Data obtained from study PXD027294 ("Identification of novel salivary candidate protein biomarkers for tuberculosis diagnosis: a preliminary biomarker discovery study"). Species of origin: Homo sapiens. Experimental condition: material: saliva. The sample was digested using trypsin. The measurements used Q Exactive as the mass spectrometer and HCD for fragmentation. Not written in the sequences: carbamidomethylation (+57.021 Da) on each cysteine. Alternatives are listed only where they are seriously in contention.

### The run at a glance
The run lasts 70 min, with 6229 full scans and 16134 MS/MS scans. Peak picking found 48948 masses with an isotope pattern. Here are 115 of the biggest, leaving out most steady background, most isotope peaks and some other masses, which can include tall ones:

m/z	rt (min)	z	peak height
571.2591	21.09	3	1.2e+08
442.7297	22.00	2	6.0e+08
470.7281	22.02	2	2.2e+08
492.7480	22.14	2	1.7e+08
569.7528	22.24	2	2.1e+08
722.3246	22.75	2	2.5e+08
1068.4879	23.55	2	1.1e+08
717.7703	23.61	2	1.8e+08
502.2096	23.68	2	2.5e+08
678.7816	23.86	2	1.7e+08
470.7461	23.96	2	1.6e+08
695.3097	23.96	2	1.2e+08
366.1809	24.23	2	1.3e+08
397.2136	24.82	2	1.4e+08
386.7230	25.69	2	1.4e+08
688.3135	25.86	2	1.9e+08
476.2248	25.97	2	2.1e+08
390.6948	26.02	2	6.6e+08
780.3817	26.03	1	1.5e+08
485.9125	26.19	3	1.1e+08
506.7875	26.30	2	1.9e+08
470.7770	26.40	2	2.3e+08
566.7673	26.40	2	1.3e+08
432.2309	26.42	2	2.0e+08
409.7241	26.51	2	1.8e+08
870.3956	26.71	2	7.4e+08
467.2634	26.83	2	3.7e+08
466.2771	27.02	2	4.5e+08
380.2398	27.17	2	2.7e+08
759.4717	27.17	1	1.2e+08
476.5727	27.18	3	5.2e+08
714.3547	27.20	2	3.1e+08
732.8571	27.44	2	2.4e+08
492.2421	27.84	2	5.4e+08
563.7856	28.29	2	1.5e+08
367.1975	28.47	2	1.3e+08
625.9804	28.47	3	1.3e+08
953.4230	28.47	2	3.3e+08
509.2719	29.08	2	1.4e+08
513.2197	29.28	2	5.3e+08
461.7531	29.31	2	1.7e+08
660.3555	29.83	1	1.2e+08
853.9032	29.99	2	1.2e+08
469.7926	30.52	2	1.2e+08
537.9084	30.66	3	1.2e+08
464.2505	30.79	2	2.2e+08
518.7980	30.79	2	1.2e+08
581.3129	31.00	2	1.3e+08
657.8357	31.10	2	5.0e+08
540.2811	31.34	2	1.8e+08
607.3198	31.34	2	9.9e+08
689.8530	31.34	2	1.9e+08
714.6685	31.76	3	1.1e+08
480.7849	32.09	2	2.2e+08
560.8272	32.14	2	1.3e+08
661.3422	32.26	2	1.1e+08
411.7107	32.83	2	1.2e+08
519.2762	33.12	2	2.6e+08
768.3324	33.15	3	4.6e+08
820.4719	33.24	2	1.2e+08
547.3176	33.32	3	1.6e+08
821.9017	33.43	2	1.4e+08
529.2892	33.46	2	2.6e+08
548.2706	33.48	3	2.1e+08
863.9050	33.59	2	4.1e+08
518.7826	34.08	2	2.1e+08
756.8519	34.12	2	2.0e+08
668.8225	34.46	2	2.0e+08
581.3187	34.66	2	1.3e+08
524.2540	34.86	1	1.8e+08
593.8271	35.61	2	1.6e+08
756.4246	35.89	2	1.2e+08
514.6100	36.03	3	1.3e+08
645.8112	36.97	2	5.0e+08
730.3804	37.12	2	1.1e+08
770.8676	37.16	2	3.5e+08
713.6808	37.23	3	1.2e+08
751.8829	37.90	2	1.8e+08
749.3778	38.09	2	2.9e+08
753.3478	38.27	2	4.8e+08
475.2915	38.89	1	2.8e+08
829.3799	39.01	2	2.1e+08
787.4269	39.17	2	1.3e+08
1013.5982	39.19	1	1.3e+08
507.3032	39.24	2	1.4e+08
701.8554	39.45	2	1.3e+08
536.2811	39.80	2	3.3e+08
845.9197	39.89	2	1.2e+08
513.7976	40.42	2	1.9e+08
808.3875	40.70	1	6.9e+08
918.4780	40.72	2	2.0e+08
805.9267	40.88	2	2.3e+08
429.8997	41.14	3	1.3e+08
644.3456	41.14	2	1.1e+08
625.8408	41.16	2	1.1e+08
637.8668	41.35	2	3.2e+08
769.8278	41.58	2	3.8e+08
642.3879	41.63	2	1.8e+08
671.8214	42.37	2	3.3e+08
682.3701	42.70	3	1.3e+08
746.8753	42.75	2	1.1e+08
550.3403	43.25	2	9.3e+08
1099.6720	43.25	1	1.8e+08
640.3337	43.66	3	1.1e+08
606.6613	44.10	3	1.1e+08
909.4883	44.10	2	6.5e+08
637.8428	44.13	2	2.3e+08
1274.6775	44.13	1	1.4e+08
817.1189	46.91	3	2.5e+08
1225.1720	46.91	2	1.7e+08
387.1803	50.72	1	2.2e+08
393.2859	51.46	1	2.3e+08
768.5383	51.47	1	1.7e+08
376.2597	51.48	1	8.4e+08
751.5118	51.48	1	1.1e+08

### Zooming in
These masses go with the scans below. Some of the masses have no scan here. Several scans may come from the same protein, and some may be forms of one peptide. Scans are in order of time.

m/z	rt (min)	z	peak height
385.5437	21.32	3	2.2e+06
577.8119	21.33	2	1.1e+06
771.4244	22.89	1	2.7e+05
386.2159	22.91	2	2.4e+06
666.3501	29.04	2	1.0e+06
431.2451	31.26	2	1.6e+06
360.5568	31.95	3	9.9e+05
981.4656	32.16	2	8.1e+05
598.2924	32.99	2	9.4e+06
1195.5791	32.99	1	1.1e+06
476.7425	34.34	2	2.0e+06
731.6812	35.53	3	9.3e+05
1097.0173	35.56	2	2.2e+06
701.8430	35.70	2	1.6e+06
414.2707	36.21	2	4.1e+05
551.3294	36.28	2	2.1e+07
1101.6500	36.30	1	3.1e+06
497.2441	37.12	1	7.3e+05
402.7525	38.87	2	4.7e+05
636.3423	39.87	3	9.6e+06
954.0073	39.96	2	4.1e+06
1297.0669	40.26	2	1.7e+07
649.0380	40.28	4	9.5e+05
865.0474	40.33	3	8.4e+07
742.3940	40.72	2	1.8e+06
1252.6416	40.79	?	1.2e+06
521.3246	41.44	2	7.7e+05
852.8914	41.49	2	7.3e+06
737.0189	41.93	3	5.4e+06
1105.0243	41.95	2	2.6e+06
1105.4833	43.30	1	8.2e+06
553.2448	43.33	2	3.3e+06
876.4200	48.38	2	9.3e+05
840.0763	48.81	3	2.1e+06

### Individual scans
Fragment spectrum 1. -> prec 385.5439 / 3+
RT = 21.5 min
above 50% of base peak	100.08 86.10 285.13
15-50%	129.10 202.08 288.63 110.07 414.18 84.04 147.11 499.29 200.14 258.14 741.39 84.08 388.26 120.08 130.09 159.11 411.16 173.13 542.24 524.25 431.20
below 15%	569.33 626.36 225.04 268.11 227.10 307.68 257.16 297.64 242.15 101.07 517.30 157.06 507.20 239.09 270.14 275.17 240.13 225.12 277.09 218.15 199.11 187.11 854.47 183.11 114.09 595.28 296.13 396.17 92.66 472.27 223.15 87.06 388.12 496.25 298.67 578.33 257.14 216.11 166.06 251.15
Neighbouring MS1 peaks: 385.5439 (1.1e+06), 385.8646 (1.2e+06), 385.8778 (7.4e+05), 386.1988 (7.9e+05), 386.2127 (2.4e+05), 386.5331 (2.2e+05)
Marked peaks: y1 (147.11) | y2 (218.15) | y6 (626.36) | y7 (741.39) | y8 (854.47) | b2 (187.11) | y1-H2O (129.10) | y1-NH3 (130.09) | y2-H2O (200.14) | a2 (159.11) | internal GTH (296.13) | internal DGTH (411.16) | imm(K-NH3) (84.08) | imm(L/I) (86.10) | imm(N) (87.06) | imm(H) (110.07)
Peptide: VSNIDGTHIAK
Assignment confidence: 0.95
Runners-up: none close
Protein: Glucose-6-phosphate isomerase (GPI, P06744)

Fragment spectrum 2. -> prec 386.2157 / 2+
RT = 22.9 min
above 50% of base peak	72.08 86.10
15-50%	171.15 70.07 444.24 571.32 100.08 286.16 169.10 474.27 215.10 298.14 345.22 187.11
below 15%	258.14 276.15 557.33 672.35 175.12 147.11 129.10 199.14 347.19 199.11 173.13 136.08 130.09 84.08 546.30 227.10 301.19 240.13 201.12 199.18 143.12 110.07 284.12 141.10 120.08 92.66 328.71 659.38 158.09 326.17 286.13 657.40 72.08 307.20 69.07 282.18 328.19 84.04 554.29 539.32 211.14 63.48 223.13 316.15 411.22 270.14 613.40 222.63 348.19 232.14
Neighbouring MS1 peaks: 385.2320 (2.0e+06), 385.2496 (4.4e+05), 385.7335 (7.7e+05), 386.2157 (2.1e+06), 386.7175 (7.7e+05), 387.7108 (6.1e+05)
Marked peaks: y1 (147.11) | y2 (276.15) | y3 (347.19) | y4 (444.24) | y4++ (222.63) | y5 (557.33) | y6 (672.35) | b2 (215.10) | y1-H2O (129.10) | y1-NH3 (130.09) | y2-H2O (258.14) | y5-H2O (539.32) | a2 (187.11) | internal PA-CO (141.10) | internal PA (169.10) | internal LP (211.14) | internal LPA (282.18) | internal PAE (298.14) | internal DLP (326.17) | internal LPAE (411.22) | imm(P) (70.07) | imm(V) (72.08) | imm(E-H2O) (84.04) | imm(K-NH3) (84.08) | imm(L/I) (86.10)
Peptide: VDLPAEK
Assignment confidence: 0.99
Runners-up: none close
Protein: IgGFc-binding protein (FCGBP, Q9Y6R7)

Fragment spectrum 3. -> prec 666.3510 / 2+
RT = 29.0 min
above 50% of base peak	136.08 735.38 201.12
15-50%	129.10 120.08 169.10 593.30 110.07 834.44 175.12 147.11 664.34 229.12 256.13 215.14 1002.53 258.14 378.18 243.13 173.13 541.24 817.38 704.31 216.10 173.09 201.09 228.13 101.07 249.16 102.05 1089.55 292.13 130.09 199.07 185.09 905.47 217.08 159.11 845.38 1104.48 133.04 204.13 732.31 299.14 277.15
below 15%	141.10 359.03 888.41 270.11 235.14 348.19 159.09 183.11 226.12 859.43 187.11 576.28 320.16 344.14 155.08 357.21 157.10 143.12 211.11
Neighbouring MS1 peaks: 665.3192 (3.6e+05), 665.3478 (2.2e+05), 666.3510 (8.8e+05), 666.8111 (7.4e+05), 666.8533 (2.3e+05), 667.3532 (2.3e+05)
Marked peaks: y1 (175.12) | y5 (593.30) | y6 (664.34) | y7 (735.38) | y8 (834.44) | y10 (1002.53) | b2 (243.13) | y5-NH3 (576.28) | a2 (215.14) | internal SPA (256.13) | imm(E) (102.05) | imm(Y) (136.08)
Peptide: IESPAVAAPAYSR
Assignment confidence: 0.99
Runners-up: none close
Protein: Heat shock protein beta-1 (HSPB1, P04792)

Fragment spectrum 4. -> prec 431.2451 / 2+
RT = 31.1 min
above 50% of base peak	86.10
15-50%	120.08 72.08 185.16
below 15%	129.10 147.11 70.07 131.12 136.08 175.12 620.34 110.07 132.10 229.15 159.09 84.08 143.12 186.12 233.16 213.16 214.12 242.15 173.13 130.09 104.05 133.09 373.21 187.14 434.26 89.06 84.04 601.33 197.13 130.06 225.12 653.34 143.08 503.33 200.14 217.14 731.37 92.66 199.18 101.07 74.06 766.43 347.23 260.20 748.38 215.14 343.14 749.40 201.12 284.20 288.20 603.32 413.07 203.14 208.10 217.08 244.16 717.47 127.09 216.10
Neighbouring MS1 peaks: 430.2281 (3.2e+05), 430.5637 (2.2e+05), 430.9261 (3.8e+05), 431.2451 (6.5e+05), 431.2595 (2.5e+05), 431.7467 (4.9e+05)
Marked peaks: y1 (147.11) | y2 (260.20) | y3 (347.23) | y4 (434.26) | y5 (620.34) | b2 (242.15) | y1-H2O (129.10) | y1-NH3 (130.09) | y6-NH3 (731.37) | b2-NH3 (225.12) | imm(Q-NH3) (84.04) | imm(K-NH3) (84.08) | imm(L/I) (86.10) | imm(Q) (101.07) | imm(W) (159.09)
Peptide: LQWSSLK
Assignment confidence: 0.95
Runners-up: none close
Protein: Immunoglobulin heavy variable 5-10-1 (IGHV5-10-1, A0A0J9YXX1) (or a close relative)

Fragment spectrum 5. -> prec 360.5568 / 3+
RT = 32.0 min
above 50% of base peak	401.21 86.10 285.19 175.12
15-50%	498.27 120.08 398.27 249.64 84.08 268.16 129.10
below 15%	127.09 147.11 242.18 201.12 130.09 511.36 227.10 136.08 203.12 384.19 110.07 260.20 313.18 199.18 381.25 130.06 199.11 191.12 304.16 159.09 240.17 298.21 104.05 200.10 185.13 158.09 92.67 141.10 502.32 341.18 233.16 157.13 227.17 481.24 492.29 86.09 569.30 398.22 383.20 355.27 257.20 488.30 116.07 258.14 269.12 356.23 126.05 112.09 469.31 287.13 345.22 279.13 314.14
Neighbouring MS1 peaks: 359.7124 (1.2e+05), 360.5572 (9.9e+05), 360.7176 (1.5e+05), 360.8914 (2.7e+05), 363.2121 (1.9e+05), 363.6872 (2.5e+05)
Marked peaks: y1 (175.12) | y2 (304.16) | y3 (401.21) | y4 (498.27) | y4++ (249.64) | y5 (569.30) | b2 (285.19) | b3 (398.27) | b4 (511.36) | y1-NH3 (158.09) | y2-NH3 (287.13) | y3-H2O (383.20) | y3-NH3 (384.19) | y4-NH3 (481.24) | b2-NH3 (268.16) | b3-NH3 (381.25) | a2 (257.20) | internal IA-CO (157.13) | internal IA (185.13) | internal PE-CO (199.11) | internal II-CO (199.18) | internal PE (227.10) | internal II (227.17) | internal IIA (298.21) | internal K(carb)IIA (469.31) | imm(L/I) (86.10) | imm(R-NH3) (112.09)
Peptide: IK(carb)IIAPPER
Assignment confidence: 0.75
Runners-up: (carb)-IKIIAPPER 0.10
Too few site-determining ions to place the modification firmly.
Protein: Actin, cytoplasmic 2 (ACTG1, P63261) (or a close relative)

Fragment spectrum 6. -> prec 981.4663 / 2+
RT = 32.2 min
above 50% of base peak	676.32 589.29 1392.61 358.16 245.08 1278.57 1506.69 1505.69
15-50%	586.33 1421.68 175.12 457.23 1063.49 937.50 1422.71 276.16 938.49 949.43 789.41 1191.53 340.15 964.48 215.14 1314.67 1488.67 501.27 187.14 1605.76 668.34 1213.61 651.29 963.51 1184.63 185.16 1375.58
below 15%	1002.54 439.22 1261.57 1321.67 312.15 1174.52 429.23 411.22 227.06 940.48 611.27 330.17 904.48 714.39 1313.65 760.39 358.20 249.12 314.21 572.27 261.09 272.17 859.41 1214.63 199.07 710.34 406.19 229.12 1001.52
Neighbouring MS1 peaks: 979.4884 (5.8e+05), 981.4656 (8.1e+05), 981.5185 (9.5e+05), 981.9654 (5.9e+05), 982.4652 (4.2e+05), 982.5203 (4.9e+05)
Marked peaks: y1 (175.12) | y2 (276.16) | y5 (589.29) | y6 (676.32) | y7 (789.41) | y8 (949.43) | y9 (1063.49) | y10 (1191.53) | y11 (1278.57) | y12 (1392.61) | y13 (1505.69) | b2 (245.08) | b3 (358.16) | b4 (457.23) | y5-NH3 (572.27) | y10-NH3 (1174.52) | y12-NH3 (1375.58) | y13-NH3 (1488.67) | b2-H2O (227.06) | b3-H2O (340.15) | b4-H2O (439.22) | a3 (330.17) | a4 (429.23) | internal DI (229.12) | y13 iso1 (1506.69)
Peptide: EDIVLNSQNCISPSETR
Assignment confidence: 0.99
Runners-up: none close
Protein: Uridylate-specific endoribonuclease (ENDOU, P21128)

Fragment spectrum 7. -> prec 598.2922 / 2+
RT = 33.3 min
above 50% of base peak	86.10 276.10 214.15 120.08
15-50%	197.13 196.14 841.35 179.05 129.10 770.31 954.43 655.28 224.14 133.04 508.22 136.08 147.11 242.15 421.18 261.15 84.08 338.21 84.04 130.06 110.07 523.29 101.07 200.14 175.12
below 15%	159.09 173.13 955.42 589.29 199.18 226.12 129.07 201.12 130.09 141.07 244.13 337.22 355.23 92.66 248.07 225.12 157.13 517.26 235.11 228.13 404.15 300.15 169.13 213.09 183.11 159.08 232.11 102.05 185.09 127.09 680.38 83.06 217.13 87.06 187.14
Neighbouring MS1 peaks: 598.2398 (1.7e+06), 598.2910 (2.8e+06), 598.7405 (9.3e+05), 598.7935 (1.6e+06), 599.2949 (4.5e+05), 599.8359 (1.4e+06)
Marked peaks: y1 (147.11) | y2 (261.15) | y3 (421.18) | y4 (508.22) | y5 (655.28) | y6 (770.31) | y7 (841.35) | y8 (954.43) | b2 (242.15) | b3 (355.23) | y1-H2O (129.10) | y1-NH3 (130.09) | y2-NH3 (244.13) | y3-NH3 (404.15) | b2-H2O (224.14) | b2-NH3 (225.12) | b3-H2O (337.22) | b3-NH3 (338.21) | b5-H2O (523.29) | a1 (101.07) | a2 (214.15) | precursor-H2O++ (589.29) | internal FS (235.11) | internal SC (248.07) | internal LAD (300.15) | imm(Q-NH3) (84.04) | imm(K-NH3) (84.08) | imm(L/I) (86.10) | imm(N) (87.06) | imm(F) (120.08) | imm(C(cam)) (133.04)
Peptide: QLLADFSCNK
Assignment confidence: 0.99
Runners-up: none close
Protein: Protein-glutamine gamma-glutamyltransferase E (TGM3, Q08188)

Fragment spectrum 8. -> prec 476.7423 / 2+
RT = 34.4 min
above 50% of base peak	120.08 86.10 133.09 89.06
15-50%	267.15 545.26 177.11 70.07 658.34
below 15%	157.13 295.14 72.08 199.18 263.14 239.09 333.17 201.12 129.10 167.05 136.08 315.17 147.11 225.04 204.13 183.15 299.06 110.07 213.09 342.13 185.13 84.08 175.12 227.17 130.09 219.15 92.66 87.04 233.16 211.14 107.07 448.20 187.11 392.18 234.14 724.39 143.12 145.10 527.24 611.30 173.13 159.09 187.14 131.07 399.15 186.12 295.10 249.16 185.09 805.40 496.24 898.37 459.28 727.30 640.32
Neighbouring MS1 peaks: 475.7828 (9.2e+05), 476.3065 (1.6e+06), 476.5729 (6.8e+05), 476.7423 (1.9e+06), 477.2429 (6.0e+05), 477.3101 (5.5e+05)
Marked peaks: y1 (147.11) | y2 (204.13) | y3 (333.17) | y5 (545.26) | y6 (658.34) | y7 (805.40) | b2 (295.14) | y1-H2O (129.10) | y1-NH3 (130.09) | y2-H2O (186.12) | y2-NH3 (187.11) | y3-H2O (315.17) | y5-H2O (527.24) | y6-H2O (640.32) | a2 (267.15) | internal LP-CO (183.15) | internal PD-CO (185.09) | internal LP (211.14) | internal PD (213.09) | internal PDE (342.13) | internal PDEG (399.15) | imm(P) (70.07) | imm(K-NH3) (84.08) | imm(L/I) (86.10) | imm(F) (120.08)
Peptide: FFLPDEGK
Assignment confidence: 0.99
Runners-up: none close
Protein: Alpha-1-antitrypsin (SERPINA1, P01009)

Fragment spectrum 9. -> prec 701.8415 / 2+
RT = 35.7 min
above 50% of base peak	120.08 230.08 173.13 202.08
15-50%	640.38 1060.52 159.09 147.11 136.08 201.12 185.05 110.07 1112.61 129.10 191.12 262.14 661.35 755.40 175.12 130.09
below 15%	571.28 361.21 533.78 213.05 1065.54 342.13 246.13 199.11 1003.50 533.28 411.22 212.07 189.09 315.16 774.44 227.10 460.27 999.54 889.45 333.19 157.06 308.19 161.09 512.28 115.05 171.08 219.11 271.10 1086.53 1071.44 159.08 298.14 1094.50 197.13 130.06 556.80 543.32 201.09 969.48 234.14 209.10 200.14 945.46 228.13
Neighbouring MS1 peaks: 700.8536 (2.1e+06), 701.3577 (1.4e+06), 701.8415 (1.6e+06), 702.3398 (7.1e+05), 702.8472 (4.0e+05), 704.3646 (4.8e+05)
Marked peaks: y1 (147.11) | y2 (262.14) | y3 (361.21) | y4 (460.27) | y6 (661.35) | y7 (774.44) | y8 (889.45) | y9 (1003.50) | y10 (1060.52) | b2 (230.08) | y1-H2O (129.10) | y1-NH3 (130.09) | b2-H2O (212.07) | b2-NH3 (213.05) | a2 (202.08) | a3 (315.16)
Peptide: DNLGNDLSNVVDK
Assignment confidence: 0.99
Runners-up: none close
Protein: BPI fold-containing family A member 2 (BPIFA2, Q96DR5)

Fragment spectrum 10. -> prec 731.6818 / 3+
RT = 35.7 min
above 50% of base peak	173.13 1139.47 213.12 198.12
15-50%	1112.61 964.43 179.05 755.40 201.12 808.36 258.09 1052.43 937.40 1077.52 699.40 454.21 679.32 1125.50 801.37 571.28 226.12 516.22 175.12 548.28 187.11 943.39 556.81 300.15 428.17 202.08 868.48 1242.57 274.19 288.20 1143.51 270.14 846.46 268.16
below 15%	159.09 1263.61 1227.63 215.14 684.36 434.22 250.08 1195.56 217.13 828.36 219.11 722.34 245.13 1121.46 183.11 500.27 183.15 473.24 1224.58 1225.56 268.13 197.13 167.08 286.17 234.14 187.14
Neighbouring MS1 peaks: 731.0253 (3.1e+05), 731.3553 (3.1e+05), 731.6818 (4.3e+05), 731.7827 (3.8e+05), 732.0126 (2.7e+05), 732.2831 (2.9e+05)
Marked peaks: y2 (213.12) | b4 (516.22) | b7 (828.36) | b8 (943.39) | b10 (1143.51) | b11 (1242.57) | b10-H2O (1125.50)
Peptide: HYTNPSQDVTVPCPVPSTPP
Assignment confidence: 0.90
Runners-up: none close
Protein: Immunoglobulin heavy constant alpha 1 (IGHA1, P01876)

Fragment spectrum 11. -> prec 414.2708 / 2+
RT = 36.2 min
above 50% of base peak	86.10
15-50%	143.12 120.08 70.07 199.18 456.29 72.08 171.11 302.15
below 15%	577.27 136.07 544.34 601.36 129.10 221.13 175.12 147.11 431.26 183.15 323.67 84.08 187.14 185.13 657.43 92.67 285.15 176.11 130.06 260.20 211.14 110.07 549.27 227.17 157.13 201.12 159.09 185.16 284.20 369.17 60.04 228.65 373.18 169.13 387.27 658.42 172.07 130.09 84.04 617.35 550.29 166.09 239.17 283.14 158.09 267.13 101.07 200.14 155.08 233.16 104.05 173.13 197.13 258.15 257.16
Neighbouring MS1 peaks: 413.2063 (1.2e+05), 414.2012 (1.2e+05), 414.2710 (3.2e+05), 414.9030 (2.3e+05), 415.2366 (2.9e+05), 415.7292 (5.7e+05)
Marked peaks: y1 (147.11) | y2 (260.20) | y4 (431.26) | y5 (544.34) | y6 (657.43) | b2 (171.11) | b3 (284.20) | y1-H2O (129.10) | y1-NH3 (130.09) | a2 (143.12) | internal LGN (285.15) | imm(K-NH3) (84.08) | imm(L/I) (86.10)
Peptide: GLLLGNLK
Assignment confidence: 0.70
Runners-up: none close
Protein: Protein-glutamine gamma-glutamyltransferase E (TGM3, Q08188), if the peptide is right

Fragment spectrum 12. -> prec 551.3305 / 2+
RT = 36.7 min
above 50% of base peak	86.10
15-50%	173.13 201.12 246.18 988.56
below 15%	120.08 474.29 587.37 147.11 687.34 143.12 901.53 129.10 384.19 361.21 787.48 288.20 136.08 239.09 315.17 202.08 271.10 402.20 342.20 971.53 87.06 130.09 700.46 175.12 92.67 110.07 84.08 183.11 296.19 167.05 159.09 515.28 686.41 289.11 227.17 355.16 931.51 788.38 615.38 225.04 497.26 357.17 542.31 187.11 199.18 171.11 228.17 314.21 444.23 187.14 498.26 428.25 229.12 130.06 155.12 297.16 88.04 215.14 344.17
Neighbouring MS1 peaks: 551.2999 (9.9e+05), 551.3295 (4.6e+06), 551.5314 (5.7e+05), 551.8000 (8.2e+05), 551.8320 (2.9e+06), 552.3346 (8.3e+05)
Marked peaks: y1 (147.11) | y2 (246.18) | y3 (361.21) | y4 (474.29) | y5 (587.37) | y6 (700.46) | y7 (787.48) | y8 (901.53) | y9 (988.56) | b2 (201.12) | b3 (315.17) | b4 (402.20) | b5 (515.28) | y1-H2O (129.10) | y1-NH3 (130.09) | y2-H2O (228.17) | y3-NH3 (344.17) | y9-NH3 (971.53) | b2-H2O (183.11) | b3-H2O (297.16) | b4-H2O (384.19) | b5-H2O (497.26) | b5-NH3 (498.26) | a2 (173.13) | internal LI-CO (199.18) | internal SN (202.08) | internal LI (227.17) | internal LD (229.12) | internal SNS-H2O (271.10) | internal SNS (289.11) | internal SLI-H2O (296.19) | internal SLI (314.21) | internal ILD (342.20) | internal NSLI (428.25) | imm(K-NH3) (84.08) | imm(L/I) (86.10) | imm(N) (87.06) | imm(D) (88.04)
Peptide: ISNSLILDVK
Assignment confidence: 0.99
Runners-up: none close
Protein: BPI fold-containing family A member 2 (BPIFA2, Q96DR5)

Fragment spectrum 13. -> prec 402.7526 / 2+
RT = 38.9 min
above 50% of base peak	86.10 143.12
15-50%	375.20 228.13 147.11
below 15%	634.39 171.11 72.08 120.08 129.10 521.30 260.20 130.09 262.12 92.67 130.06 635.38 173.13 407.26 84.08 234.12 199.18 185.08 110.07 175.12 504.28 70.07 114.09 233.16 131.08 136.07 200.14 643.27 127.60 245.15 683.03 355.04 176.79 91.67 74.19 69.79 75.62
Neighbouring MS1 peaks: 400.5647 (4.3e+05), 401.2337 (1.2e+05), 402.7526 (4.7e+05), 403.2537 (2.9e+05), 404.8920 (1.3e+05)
Marked peaks: y1 (147.11) | y2 (260.20) | y3 (407.26) | y4 (521.30) | y5 (634.39) | b2 (171.11) | y1-H2O (129.10) | y1-NH3 (130.09) | y4-NH3 (504.28) | a2 (143.12) | internal IN-CO (200.14) | internal IN (228.13) | internal NF-CO (234.12) | internal NF (262.12) | internal INF (375.20) | imm(K-NH3) (84.08) | imm(L/I) (86.10) | imm(F) (120.08)
Peptide: GLINFIK
Assignment confidence: 0.99
Runners-up: none close
Protein: Glucose-6-phosphate isomerase (GPI, P06744)

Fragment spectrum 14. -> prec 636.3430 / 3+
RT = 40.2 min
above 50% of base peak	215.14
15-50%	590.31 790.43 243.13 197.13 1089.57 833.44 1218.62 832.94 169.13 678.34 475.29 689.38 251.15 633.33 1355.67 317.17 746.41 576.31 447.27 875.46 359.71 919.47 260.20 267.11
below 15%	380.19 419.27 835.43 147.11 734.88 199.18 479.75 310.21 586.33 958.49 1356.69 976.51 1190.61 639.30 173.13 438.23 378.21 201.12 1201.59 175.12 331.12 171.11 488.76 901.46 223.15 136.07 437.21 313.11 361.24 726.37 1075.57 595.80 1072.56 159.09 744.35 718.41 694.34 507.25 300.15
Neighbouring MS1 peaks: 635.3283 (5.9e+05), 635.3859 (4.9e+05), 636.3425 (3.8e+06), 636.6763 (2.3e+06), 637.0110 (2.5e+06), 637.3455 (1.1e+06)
Marked peaks: y1 (147.11) | y2 (260.20) | y3 (361.24) | y4 (475.29) | y5 (590.31) | y6 (689.38) | y7 (790.43) | y8 (919.47) | y10 (1089.57) | y12 (1355.67) | y12++ (678.34) | y13++ (734.88) | y15++ (832.94) | b2 (243.13) | b8 (875.46) | b8++ (438.23) | y8-H2O (901.46) | y11-NH3 (1201.59) | y13-NH3++ (726.37) | a2 (215.14) | internal PV-CO (169.13) | internal GL (171.11) | internal TV-CO (173.13) | internal PV (197.13) | internal TV (201.12) | internal LH-CO (223.15) | internal LH (251.15) | internal HE (267.11) | internal EGL (300.15) | internal PVL (310.21) | internal DNT-H2O (313.11) | internal DNT (331.12) | internal LHE (380.19) | internal LHEG (437.21) | internal PVLH (447.27) | internal PVLHE (576.31) | internal PVLHEG (633.33) | y15++ iso1 (833.44)
Peptide: LEPVLHEGLETVDNTLK
Assignment confidence: 0.99
Runners-up: none close
Protein: BPI fold-containing family A member 2 (BPIFA2, Q96DR5)

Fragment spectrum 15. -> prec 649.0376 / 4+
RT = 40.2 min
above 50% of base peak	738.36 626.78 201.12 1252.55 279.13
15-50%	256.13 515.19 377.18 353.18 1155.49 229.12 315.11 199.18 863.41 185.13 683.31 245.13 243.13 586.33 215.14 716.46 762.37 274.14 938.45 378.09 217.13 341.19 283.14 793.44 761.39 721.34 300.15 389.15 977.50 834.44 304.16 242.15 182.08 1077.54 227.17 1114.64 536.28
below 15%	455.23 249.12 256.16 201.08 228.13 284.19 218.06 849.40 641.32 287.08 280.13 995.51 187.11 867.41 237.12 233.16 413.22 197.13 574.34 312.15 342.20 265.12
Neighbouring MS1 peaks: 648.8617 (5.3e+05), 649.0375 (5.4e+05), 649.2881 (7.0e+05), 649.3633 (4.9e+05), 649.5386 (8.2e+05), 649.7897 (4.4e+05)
Marked peaks: y3 (341.19) | y4 (455.23) | y5 (641.32) | y6 (738.36) | y7 (867.41) | y8 (938.45) | y10 (1155.49) | y11 (1252.55) | y11++ (626.78) | y12++ (683.31) | b2 (229.12) | b3 (389.15) | y2-NH3 (187.11) | y6-NH3 (721.34) | y7-H2O (849.40) | a2 (201.12) | internal SVS-H2O (256.13) | internal SVS (274.14) | internal PGC (315.11) | internal CGC (378.09) | internal PGCAE (515.19)
Peptide: DLCGCYSVSSVLPGCAEPWNHGK
Assignment confidence: 0.99
Runners-up: none close
Protein: Immunoglobulin heavy constant alpha 1 (IGHA1, P01876)

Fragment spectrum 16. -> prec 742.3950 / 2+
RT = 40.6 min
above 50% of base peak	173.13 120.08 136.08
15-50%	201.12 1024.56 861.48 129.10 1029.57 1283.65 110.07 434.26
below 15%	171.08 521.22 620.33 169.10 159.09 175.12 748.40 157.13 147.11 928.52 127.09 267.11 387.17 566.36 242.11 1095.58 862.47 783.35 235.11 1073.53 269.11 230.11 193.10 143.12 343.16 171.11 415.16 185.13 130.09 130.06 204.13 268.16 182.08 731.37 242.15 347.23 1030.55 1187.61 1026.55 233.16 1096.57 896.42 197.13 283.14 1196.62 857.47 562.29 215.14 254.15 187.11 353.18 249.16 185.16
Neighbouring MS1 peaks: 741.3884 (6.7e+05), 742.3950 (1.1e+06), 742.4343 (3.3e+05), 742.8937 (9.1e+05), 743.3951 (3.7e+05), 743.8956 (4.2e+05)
Against scan 4, the neutral mass is about 622.30 Da heavier. Recurring here: scan 4's y1, y3, y4 and y5.
Marked peaks: y1 (147.11) | y3 (347.23) | y4 (434.26) | y5 (620.33) | y6 (748.40) | y7 (861.48) | y9 (1095.58) | y10 (1196.62) | y11 (1283.65) | b2 (201.12) | y1-H2O (129.10) | y1-NH3 (130.09) | y6-NH3 (731.37) | a2 (173.13) | internal AY (235.11) | internal LQ (242.15) | imm(Y) (136.08) | imm(W) (159.09)
Peptide: SISTAYLQWSSLK
Assignment confidence: 0.99
Runners-up: none close
Protein: Immunoglobulin heavy variable 5-10-1 (IGHV5-10-1, A0A0J9YXX1) (or a close relative)

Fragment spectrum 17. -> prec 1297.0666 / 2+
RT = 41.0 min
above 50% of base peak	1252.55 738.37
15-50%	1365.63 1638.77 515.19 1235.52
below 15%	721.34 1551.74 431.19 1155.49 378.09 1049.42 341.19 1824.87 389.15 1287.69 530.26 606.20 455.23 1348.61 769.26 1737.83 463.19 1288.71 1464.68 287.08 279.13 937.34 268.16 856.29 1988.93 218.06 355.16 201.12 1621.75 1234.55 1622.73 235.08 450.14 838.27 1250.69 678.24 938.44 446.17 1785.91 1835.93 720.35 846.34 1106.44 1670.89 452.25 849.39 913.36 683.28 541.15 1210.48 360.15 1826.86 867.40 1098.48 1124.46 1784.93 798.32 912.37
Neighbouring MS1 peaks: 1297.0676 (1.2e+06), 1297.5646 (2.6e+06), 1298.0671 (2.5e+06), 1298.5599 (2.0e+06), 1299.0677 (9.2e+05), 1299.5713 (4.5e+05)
The same neutral mass as scan 15, at another charge. The peaks in common include that scan's b3, y3, y4, y6, y7, y8, y10 and y11.
Marked peaks: y3 (341.19) | y4 (455.23) | y6 (738.37) | y7 (867.40) | y8 (938.44) | y9 (1098.48) | y10 (1155.49) | y11 (1252.55) | y12 (1365.63) | y13 (1464.68) | y14 (1551.74) | y15 (1638.77) | y16 (1737.83) | y17 (1824.87) | b3 (389.15) | b4 (446.17) | b5 (606.20) | b6 (769.26) | b7 (856.29) | y6-NH3 (721.34) | y7-H2O (849.39) | y11-H2O (1234.55) | y11-NH3 (1235.52) | y12-NH3 (1348.61) | y15-NH3 (1621.75) | b7-H2O (838.27) | b8-H2O (937.34) | b11-H2O (1210.48) | a2 (201.12) | internal CG (218.06) | internal LPG (268.16) | internal CGC (378.09) | internal PGCAE (515.19) | internal CGCY (541.15)
Peptide: DLCGCYSVSSVLPGCAEPWNHGK
Assignment confidence: 0.99
Runners-up: none close
Protein: Immunoglobulin heavy constant alpha 1 (IGHA1, P01876)

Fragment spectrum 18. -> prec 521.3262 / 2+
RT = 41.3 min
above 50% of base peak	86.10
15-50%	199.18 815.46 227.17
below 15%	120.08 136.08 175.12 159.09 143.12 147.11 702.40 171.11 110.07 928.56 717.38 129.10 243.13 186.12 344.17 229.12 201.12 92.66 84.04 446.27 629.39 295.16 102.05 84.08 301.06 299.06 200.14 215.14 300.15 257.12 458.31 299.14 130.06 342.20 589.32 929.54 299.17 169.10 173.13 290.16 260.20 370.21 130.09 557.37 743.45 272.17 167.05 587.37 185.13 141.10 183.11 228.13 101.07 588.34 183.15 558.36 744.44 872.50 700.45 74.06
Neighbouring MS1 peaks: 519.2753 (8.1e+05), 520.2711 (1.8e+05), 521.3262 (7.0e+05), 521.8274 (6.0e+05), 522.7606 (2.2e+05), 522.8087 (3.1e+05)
Marked peaks: y1 (147.11) | y2 (260.20) | y3 (446.27) | y5 (588.34) | y6 (702.40) | y7 (815.46) | y8 (928.56) | b2 (227.17) | y1-H2O (129.10) | y1-NH3 (130.09) | a2 (199.18) | internal LN-CO (200.14) | internal LN (228.13) | internal NAA (257.12) | internal LNA (299.17) | internal LNAA (370.21) | imm(K-NH3) (84.08) | imm(L/I) (86.10) | imm(W) (159.09)
Peptide: ILLNAAWLK
Assignment confidence: 0.99
Runners-up: none close
Protein: Puromycin-sensitive aminopeptidase (NPEPPS, P55786)

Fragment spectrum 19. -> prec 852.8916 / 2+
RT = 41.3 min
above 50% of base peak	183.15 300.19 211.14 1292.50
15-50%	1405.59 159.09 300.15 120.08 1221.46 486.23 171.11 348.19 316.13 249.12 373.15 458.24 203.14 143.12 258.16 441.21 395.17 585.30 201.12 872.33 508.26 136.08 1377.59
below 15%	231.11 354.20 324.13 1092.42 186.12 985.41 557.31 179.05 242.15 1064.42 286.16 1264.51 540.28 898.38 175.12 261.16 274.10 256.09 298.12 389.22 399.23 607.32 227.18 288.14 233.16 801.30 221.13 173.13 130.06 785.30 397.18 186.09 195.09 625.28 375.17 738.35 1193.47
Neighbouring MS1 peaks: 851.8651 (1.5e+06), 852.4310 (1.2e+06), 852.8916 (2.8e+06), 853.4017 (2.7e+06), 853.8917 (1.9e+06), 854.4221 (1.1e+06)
Marked peaks: y2 (203.14) | y3 (300.19) | b3 (274.10) | b10 (1092.42) | b11 (1221.46) | b12 (1292.50) | b13 (1405.59) | b3-H2O (256.09) | a10 (1064.42) | a11 (1193.47) | a12 (1264.51) | a13 (1377.59) | internal MVG (288.14) | internal GHE (324.13) | internal GHEA (395.17) | imm(F) (120.08)
Peptide: GDTFSCMVGHEALPLA
Assignment confidence: 0.70
Runners-up: none close
Protein: Immunoglobulin heavy constant alpha 1 (IGHA1, P01876), if the peptide is right

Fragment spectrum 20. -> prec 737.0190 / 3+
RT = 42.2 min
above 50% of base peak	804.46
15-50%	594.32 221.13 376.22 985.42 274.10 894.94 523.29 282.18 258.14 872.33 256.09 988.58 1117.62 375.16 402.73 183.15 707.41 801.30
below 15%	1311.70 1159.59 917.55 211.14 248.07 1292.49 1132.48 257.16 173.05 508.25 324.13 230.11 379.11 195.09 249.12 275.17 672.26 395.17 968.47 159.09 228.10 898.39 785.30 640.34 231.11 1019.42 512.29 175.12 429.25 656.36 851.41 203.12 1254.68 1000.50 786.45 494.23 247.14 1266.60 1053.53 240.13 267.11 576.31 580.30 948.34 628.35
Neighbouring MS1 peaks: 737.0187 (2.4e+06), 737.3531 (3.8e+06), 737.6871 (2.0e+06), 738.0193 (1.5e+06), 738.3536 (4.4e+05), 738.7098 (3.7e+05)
Marked peaks: y2 (275.17) | y3 (376.22) | y4 (523.29) | y5 (594.32) | y6 (707.41) | y7 (804.46) | y7++ (402.73) | y8 (917.55) | y9 (988.58) | y10 (1117.62) | y11 (1254.68) | y12 (1311.70) | y12++ (656.36) | y16++ (894.94) | y17++ (968.47) | b2 (173.05) | b3 (274.10) | b12 (1292.49) | y2-H2O (257.16) | y2-NH3 (258.14) | y5-H2O (576.31) | y7-H2O (786.45) | b3-H2O (256.09) | internal LP-CO (183.15) | internal GH (195.09) | internal LP (211.14) | internal TF-CO (221.13) | internal TQ (230.11) | internal MV (231.11) | internal SC (248.07) | internal TF (249.12) | internal HE (267.11) | internal ALP (282.18) | internal GHE (324.13) | internal SCM (379.11) | internal PLAF (429.25)
Peptide: GDTFSCMVGHEALPLAFTQK
Assignment confidence: 0.99
Runners-up: none close
Protein: Immunoglobulin heavy constant alpha 1 (IGHA1, P01876)

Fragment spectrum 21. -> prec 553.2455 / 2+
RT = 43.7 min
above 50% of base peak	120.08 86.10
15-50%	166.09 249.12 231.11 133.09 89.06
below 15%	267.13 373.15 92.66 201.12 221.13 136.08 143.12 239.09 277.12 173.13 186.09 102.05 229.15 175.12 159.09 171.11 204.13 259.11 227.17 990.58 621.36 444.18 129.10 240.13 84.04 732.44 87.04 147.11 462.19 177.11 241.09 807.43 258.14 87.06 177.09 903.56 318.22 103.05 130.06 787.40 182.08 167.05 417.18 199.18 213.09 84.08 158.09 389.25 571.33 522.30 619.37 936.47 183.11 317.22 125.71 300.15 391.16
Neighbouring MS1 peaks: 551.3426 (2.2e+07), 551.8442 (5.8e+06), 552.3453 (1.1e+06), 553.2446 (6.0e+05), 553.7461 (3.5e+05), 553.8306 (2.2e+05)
Marked peaks: y1 (166.09) | y2 (267.13) | b2 (277.12) | b3 (391.16) | b4 (462.19) | b2-H2O (259.11) | b3-H2O (373.15) | b4-H2O (444.18) | a1 (102.05) | a2 (249.12) | imm(E-H2O) (84.04) | imm(N) (87.06) | imm(F) (120.08)
Peptide: EFNAETFTF
Assignment confidence: 0.99
Runners-up: none close
Protein: Albumin (ALB, P02768)

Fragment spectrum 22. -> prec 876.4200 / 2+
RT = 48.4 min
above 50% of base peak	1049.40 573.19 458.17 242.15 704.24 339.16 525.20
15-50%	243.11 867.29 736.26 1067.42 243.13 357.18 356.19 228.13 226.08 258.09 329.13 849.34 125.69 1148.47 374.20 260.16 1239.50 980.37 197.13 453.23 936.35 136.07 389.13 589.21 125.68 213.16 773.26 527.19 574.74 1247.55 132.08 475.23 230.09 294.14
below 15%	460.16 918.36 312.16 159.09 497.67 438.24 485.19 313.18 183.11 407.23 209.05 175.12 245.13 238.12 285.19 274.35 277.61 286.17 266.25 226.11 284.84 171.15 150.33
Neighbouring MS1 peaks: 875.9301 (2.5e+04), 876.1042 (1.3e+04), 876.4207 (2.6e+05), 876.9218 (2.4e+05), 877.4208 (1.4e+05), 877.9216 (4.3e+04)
Marked peaks: y2 (260.16) | y3 (374.20) | b3 (389.13) | b4 (460.16) | b5 (589.21) | b6 (704.24) | b7 (867.29) | b8 (980.37) | b9 (1067.42) | y2-H2O (242.15) | y2-NH3 (243.13) | y3-H2O (356.19) | y3-NH3 (357.18) | b9-H2O (1049.40) | b10-H2O (1148.47) | b11-H2O (1247.55) | internal SVV (286.17) | internal PCA (329.13) | internal PCAE (458.17) | internal PCAED (573.19) | internal PCAEDY (736.26) | imm(Y) (136.07)
Peptide: MPCAEDYLSVVLNQL
Assignment confidence: 0.99
Runners-up: none close
Protein: Albumin (ALB, P02768)

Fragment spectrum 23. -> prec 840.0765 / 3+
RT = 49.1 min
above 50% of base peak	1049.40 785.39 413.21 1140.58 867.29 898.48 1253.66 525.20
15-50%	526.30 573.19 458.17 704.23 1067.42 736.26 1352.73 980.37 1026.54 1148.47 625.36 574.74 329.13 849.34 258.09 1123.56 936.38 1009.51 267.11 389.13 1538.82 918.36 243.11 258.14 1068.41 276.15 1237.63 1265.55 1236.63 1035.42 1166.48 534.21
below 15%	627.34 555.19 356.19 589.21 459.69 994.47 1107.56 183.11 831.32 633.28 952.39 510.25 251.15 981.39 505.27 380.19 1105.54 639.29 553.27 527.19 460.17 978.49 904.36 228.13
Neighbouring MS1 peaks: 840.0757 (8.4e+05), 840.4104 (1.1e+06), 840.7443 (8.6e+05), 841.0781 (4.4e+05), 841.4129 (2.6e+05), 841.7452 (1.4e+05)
Marked peaks: y2 (276.15) | y3 (413.21) | y4 (526.30) | y5 (625.36) | y6 (785.39) | y7 (898.48) | y8 (1026.54) | y9 (1140.58) | y10 (1253.66) | y10++ (627.34) | y11 (1352.73) | y13 (1538.82) | b3 (389.13) | b4 (460.17) | b5 (589.21) | b6 (704.23) | b7 (867.29) | b8 (980.37) | b9 (1067.42) | b10 (1166.48) | b11 (1265.55) | y2-H2O (258.14) | y8-NH3 (1009.51) | y9-NH3 (1123.56) | y10-NH3 (1236.63) | b9-H2O (1049.40) | b10-H2O (1148.47) | a8 (952.39) | internal LN (228.13) | internal NQ (243.11) | internal LH (251.15) | internal HE (267.11) | internal LNQ (356.19) | internal LHE (380.19) | internal CVLH (510.25) | y10-NH3 iso1 (1237.63)
Peptide: PMCAEDYLSVVLNQLCVLHEK
Assignment confidence: 0.50
Runners-up: MPCAEDYLSVVLNQLCVLHEK 0.20
The order of two neighbouring residues is in doubt.

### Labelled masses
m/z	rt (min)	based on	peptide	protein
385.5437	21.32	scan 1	VSNIDGTHIAK	GPI
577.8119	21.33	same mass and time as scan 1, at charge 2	VSNIDGTHIAK	GPI
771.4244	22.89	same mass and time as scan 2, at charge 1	VDLPAEK	FCGBP
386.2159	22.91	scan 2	VDLPAEK	FCGBP
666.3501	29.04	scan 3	IESPAVAAPAYSR	HSPB1
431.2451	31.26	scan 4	LQWSSLK	IGHV5-10-1 (or a close relative)
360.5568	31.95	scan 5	IK(carb)IIAPPER (site uncertain)	ACTG1 (or a close relative)
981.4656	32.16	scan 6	EDIVLNSQNCISPSETR	ENDOU
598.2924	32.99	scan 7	QLLADFSCNK	TGM3
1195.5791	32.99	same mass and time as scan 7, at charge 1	QLLADFSCNK	TGM3
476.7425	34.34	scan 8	FFLPDEGK	SERPINA1
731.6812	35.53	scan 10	HYTNPSQDVTVPCPVPSTPP	IGHA1
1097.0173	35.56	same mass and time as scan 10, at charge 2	HYTNPSQDVTVPCPVPSTPP	IGHA1
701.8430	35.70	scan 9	DNLGNDLSNVVDK	BPIFA2
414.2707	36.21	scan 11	GLLLGNLK (uncertain)	TGM3, if the peptide is right
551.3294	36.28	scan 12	ISNSLILDVK	BPIFA2
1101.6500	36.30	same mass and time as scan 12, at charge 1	ISNSLILDVK	BPIFA2
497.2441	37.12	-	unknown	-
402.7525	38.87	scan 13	GLINFIK	GPI
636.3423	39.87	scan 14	LEPVLHEGLETVDNTLK	BPIFA2
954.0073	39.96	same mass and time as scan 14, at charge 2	LEPVLHEGLETVDNTLK	BPIFA2
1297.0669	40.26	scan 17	DLCGCYSVSSVLPGCAEPWNHGK	IGHA1
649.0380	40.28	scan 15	DLCGCYSVSSVLPGCAEPWNHGK	IGHA1
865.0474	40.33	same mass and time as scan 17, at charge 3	DLCGCYSVSSVLPGCAEPWNHGK	IGHA1
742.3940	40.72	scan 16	SISTAYLQWSSLK	IGHV5-10-1 (or a close relative)
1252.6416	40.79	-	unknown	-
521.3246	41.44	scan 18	ILLNAAWLK	NPEPPS
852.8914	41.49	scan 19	GDTFSCMVGHEALPLA (uncertain)	IGHA1, if the peptide is right
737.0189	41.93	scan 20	GDTFSCMVGHEALPLAFTQK	IGHA1
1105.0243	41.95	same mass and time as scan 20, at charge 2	GDTFSCMVGHEALPLAFTQK	IGHA1
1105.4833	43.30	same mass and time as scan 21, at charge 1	EFNAETFTF	ALB
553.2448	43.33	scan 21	EFNAETFTF	ALB
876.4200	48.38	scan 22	MPCAEDYLSVVLNQL	ALB
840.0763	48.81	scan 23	PMCAEDYLSVVLNQLCVLHEK (uncertain)	-

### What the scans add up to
- Scans 1 and 13: 2 peptides of Glucose-6-phosphate isomerase (GPI, P06744). These scans cover residues 184-194 and 544-550 of its 558 residues.
- Scans 4 and 16: 2 peptides of Immunoglobulin heavy variable 5-10-1 (IGHV5-10-1, A0A0J9YXX1). These scans cover residues 94-106 of its 117 residues. Each could also come from a close relative.
- Scans 9, 12 and 14: 3 peptides of BPI fold-containing family A member 2 (BPIFA2, Q96DR5). These scans cover residues 23-52 and 104-113 of its 249 residues.
- Scans 10, 15, 17 and 20: 3 peptides of Immunoglobulin heavy constant alpha 1 (IGHA1, P01876). These scans cover residues 89-108, 178-200 and 308-327 of its 398 residues. Scan 19 may belong here too.
- Scans 21 and 22: 2 peptides of Albumin (ALB, P02768). These scans cover residues 470-484 and 525-533 of its 609 residues.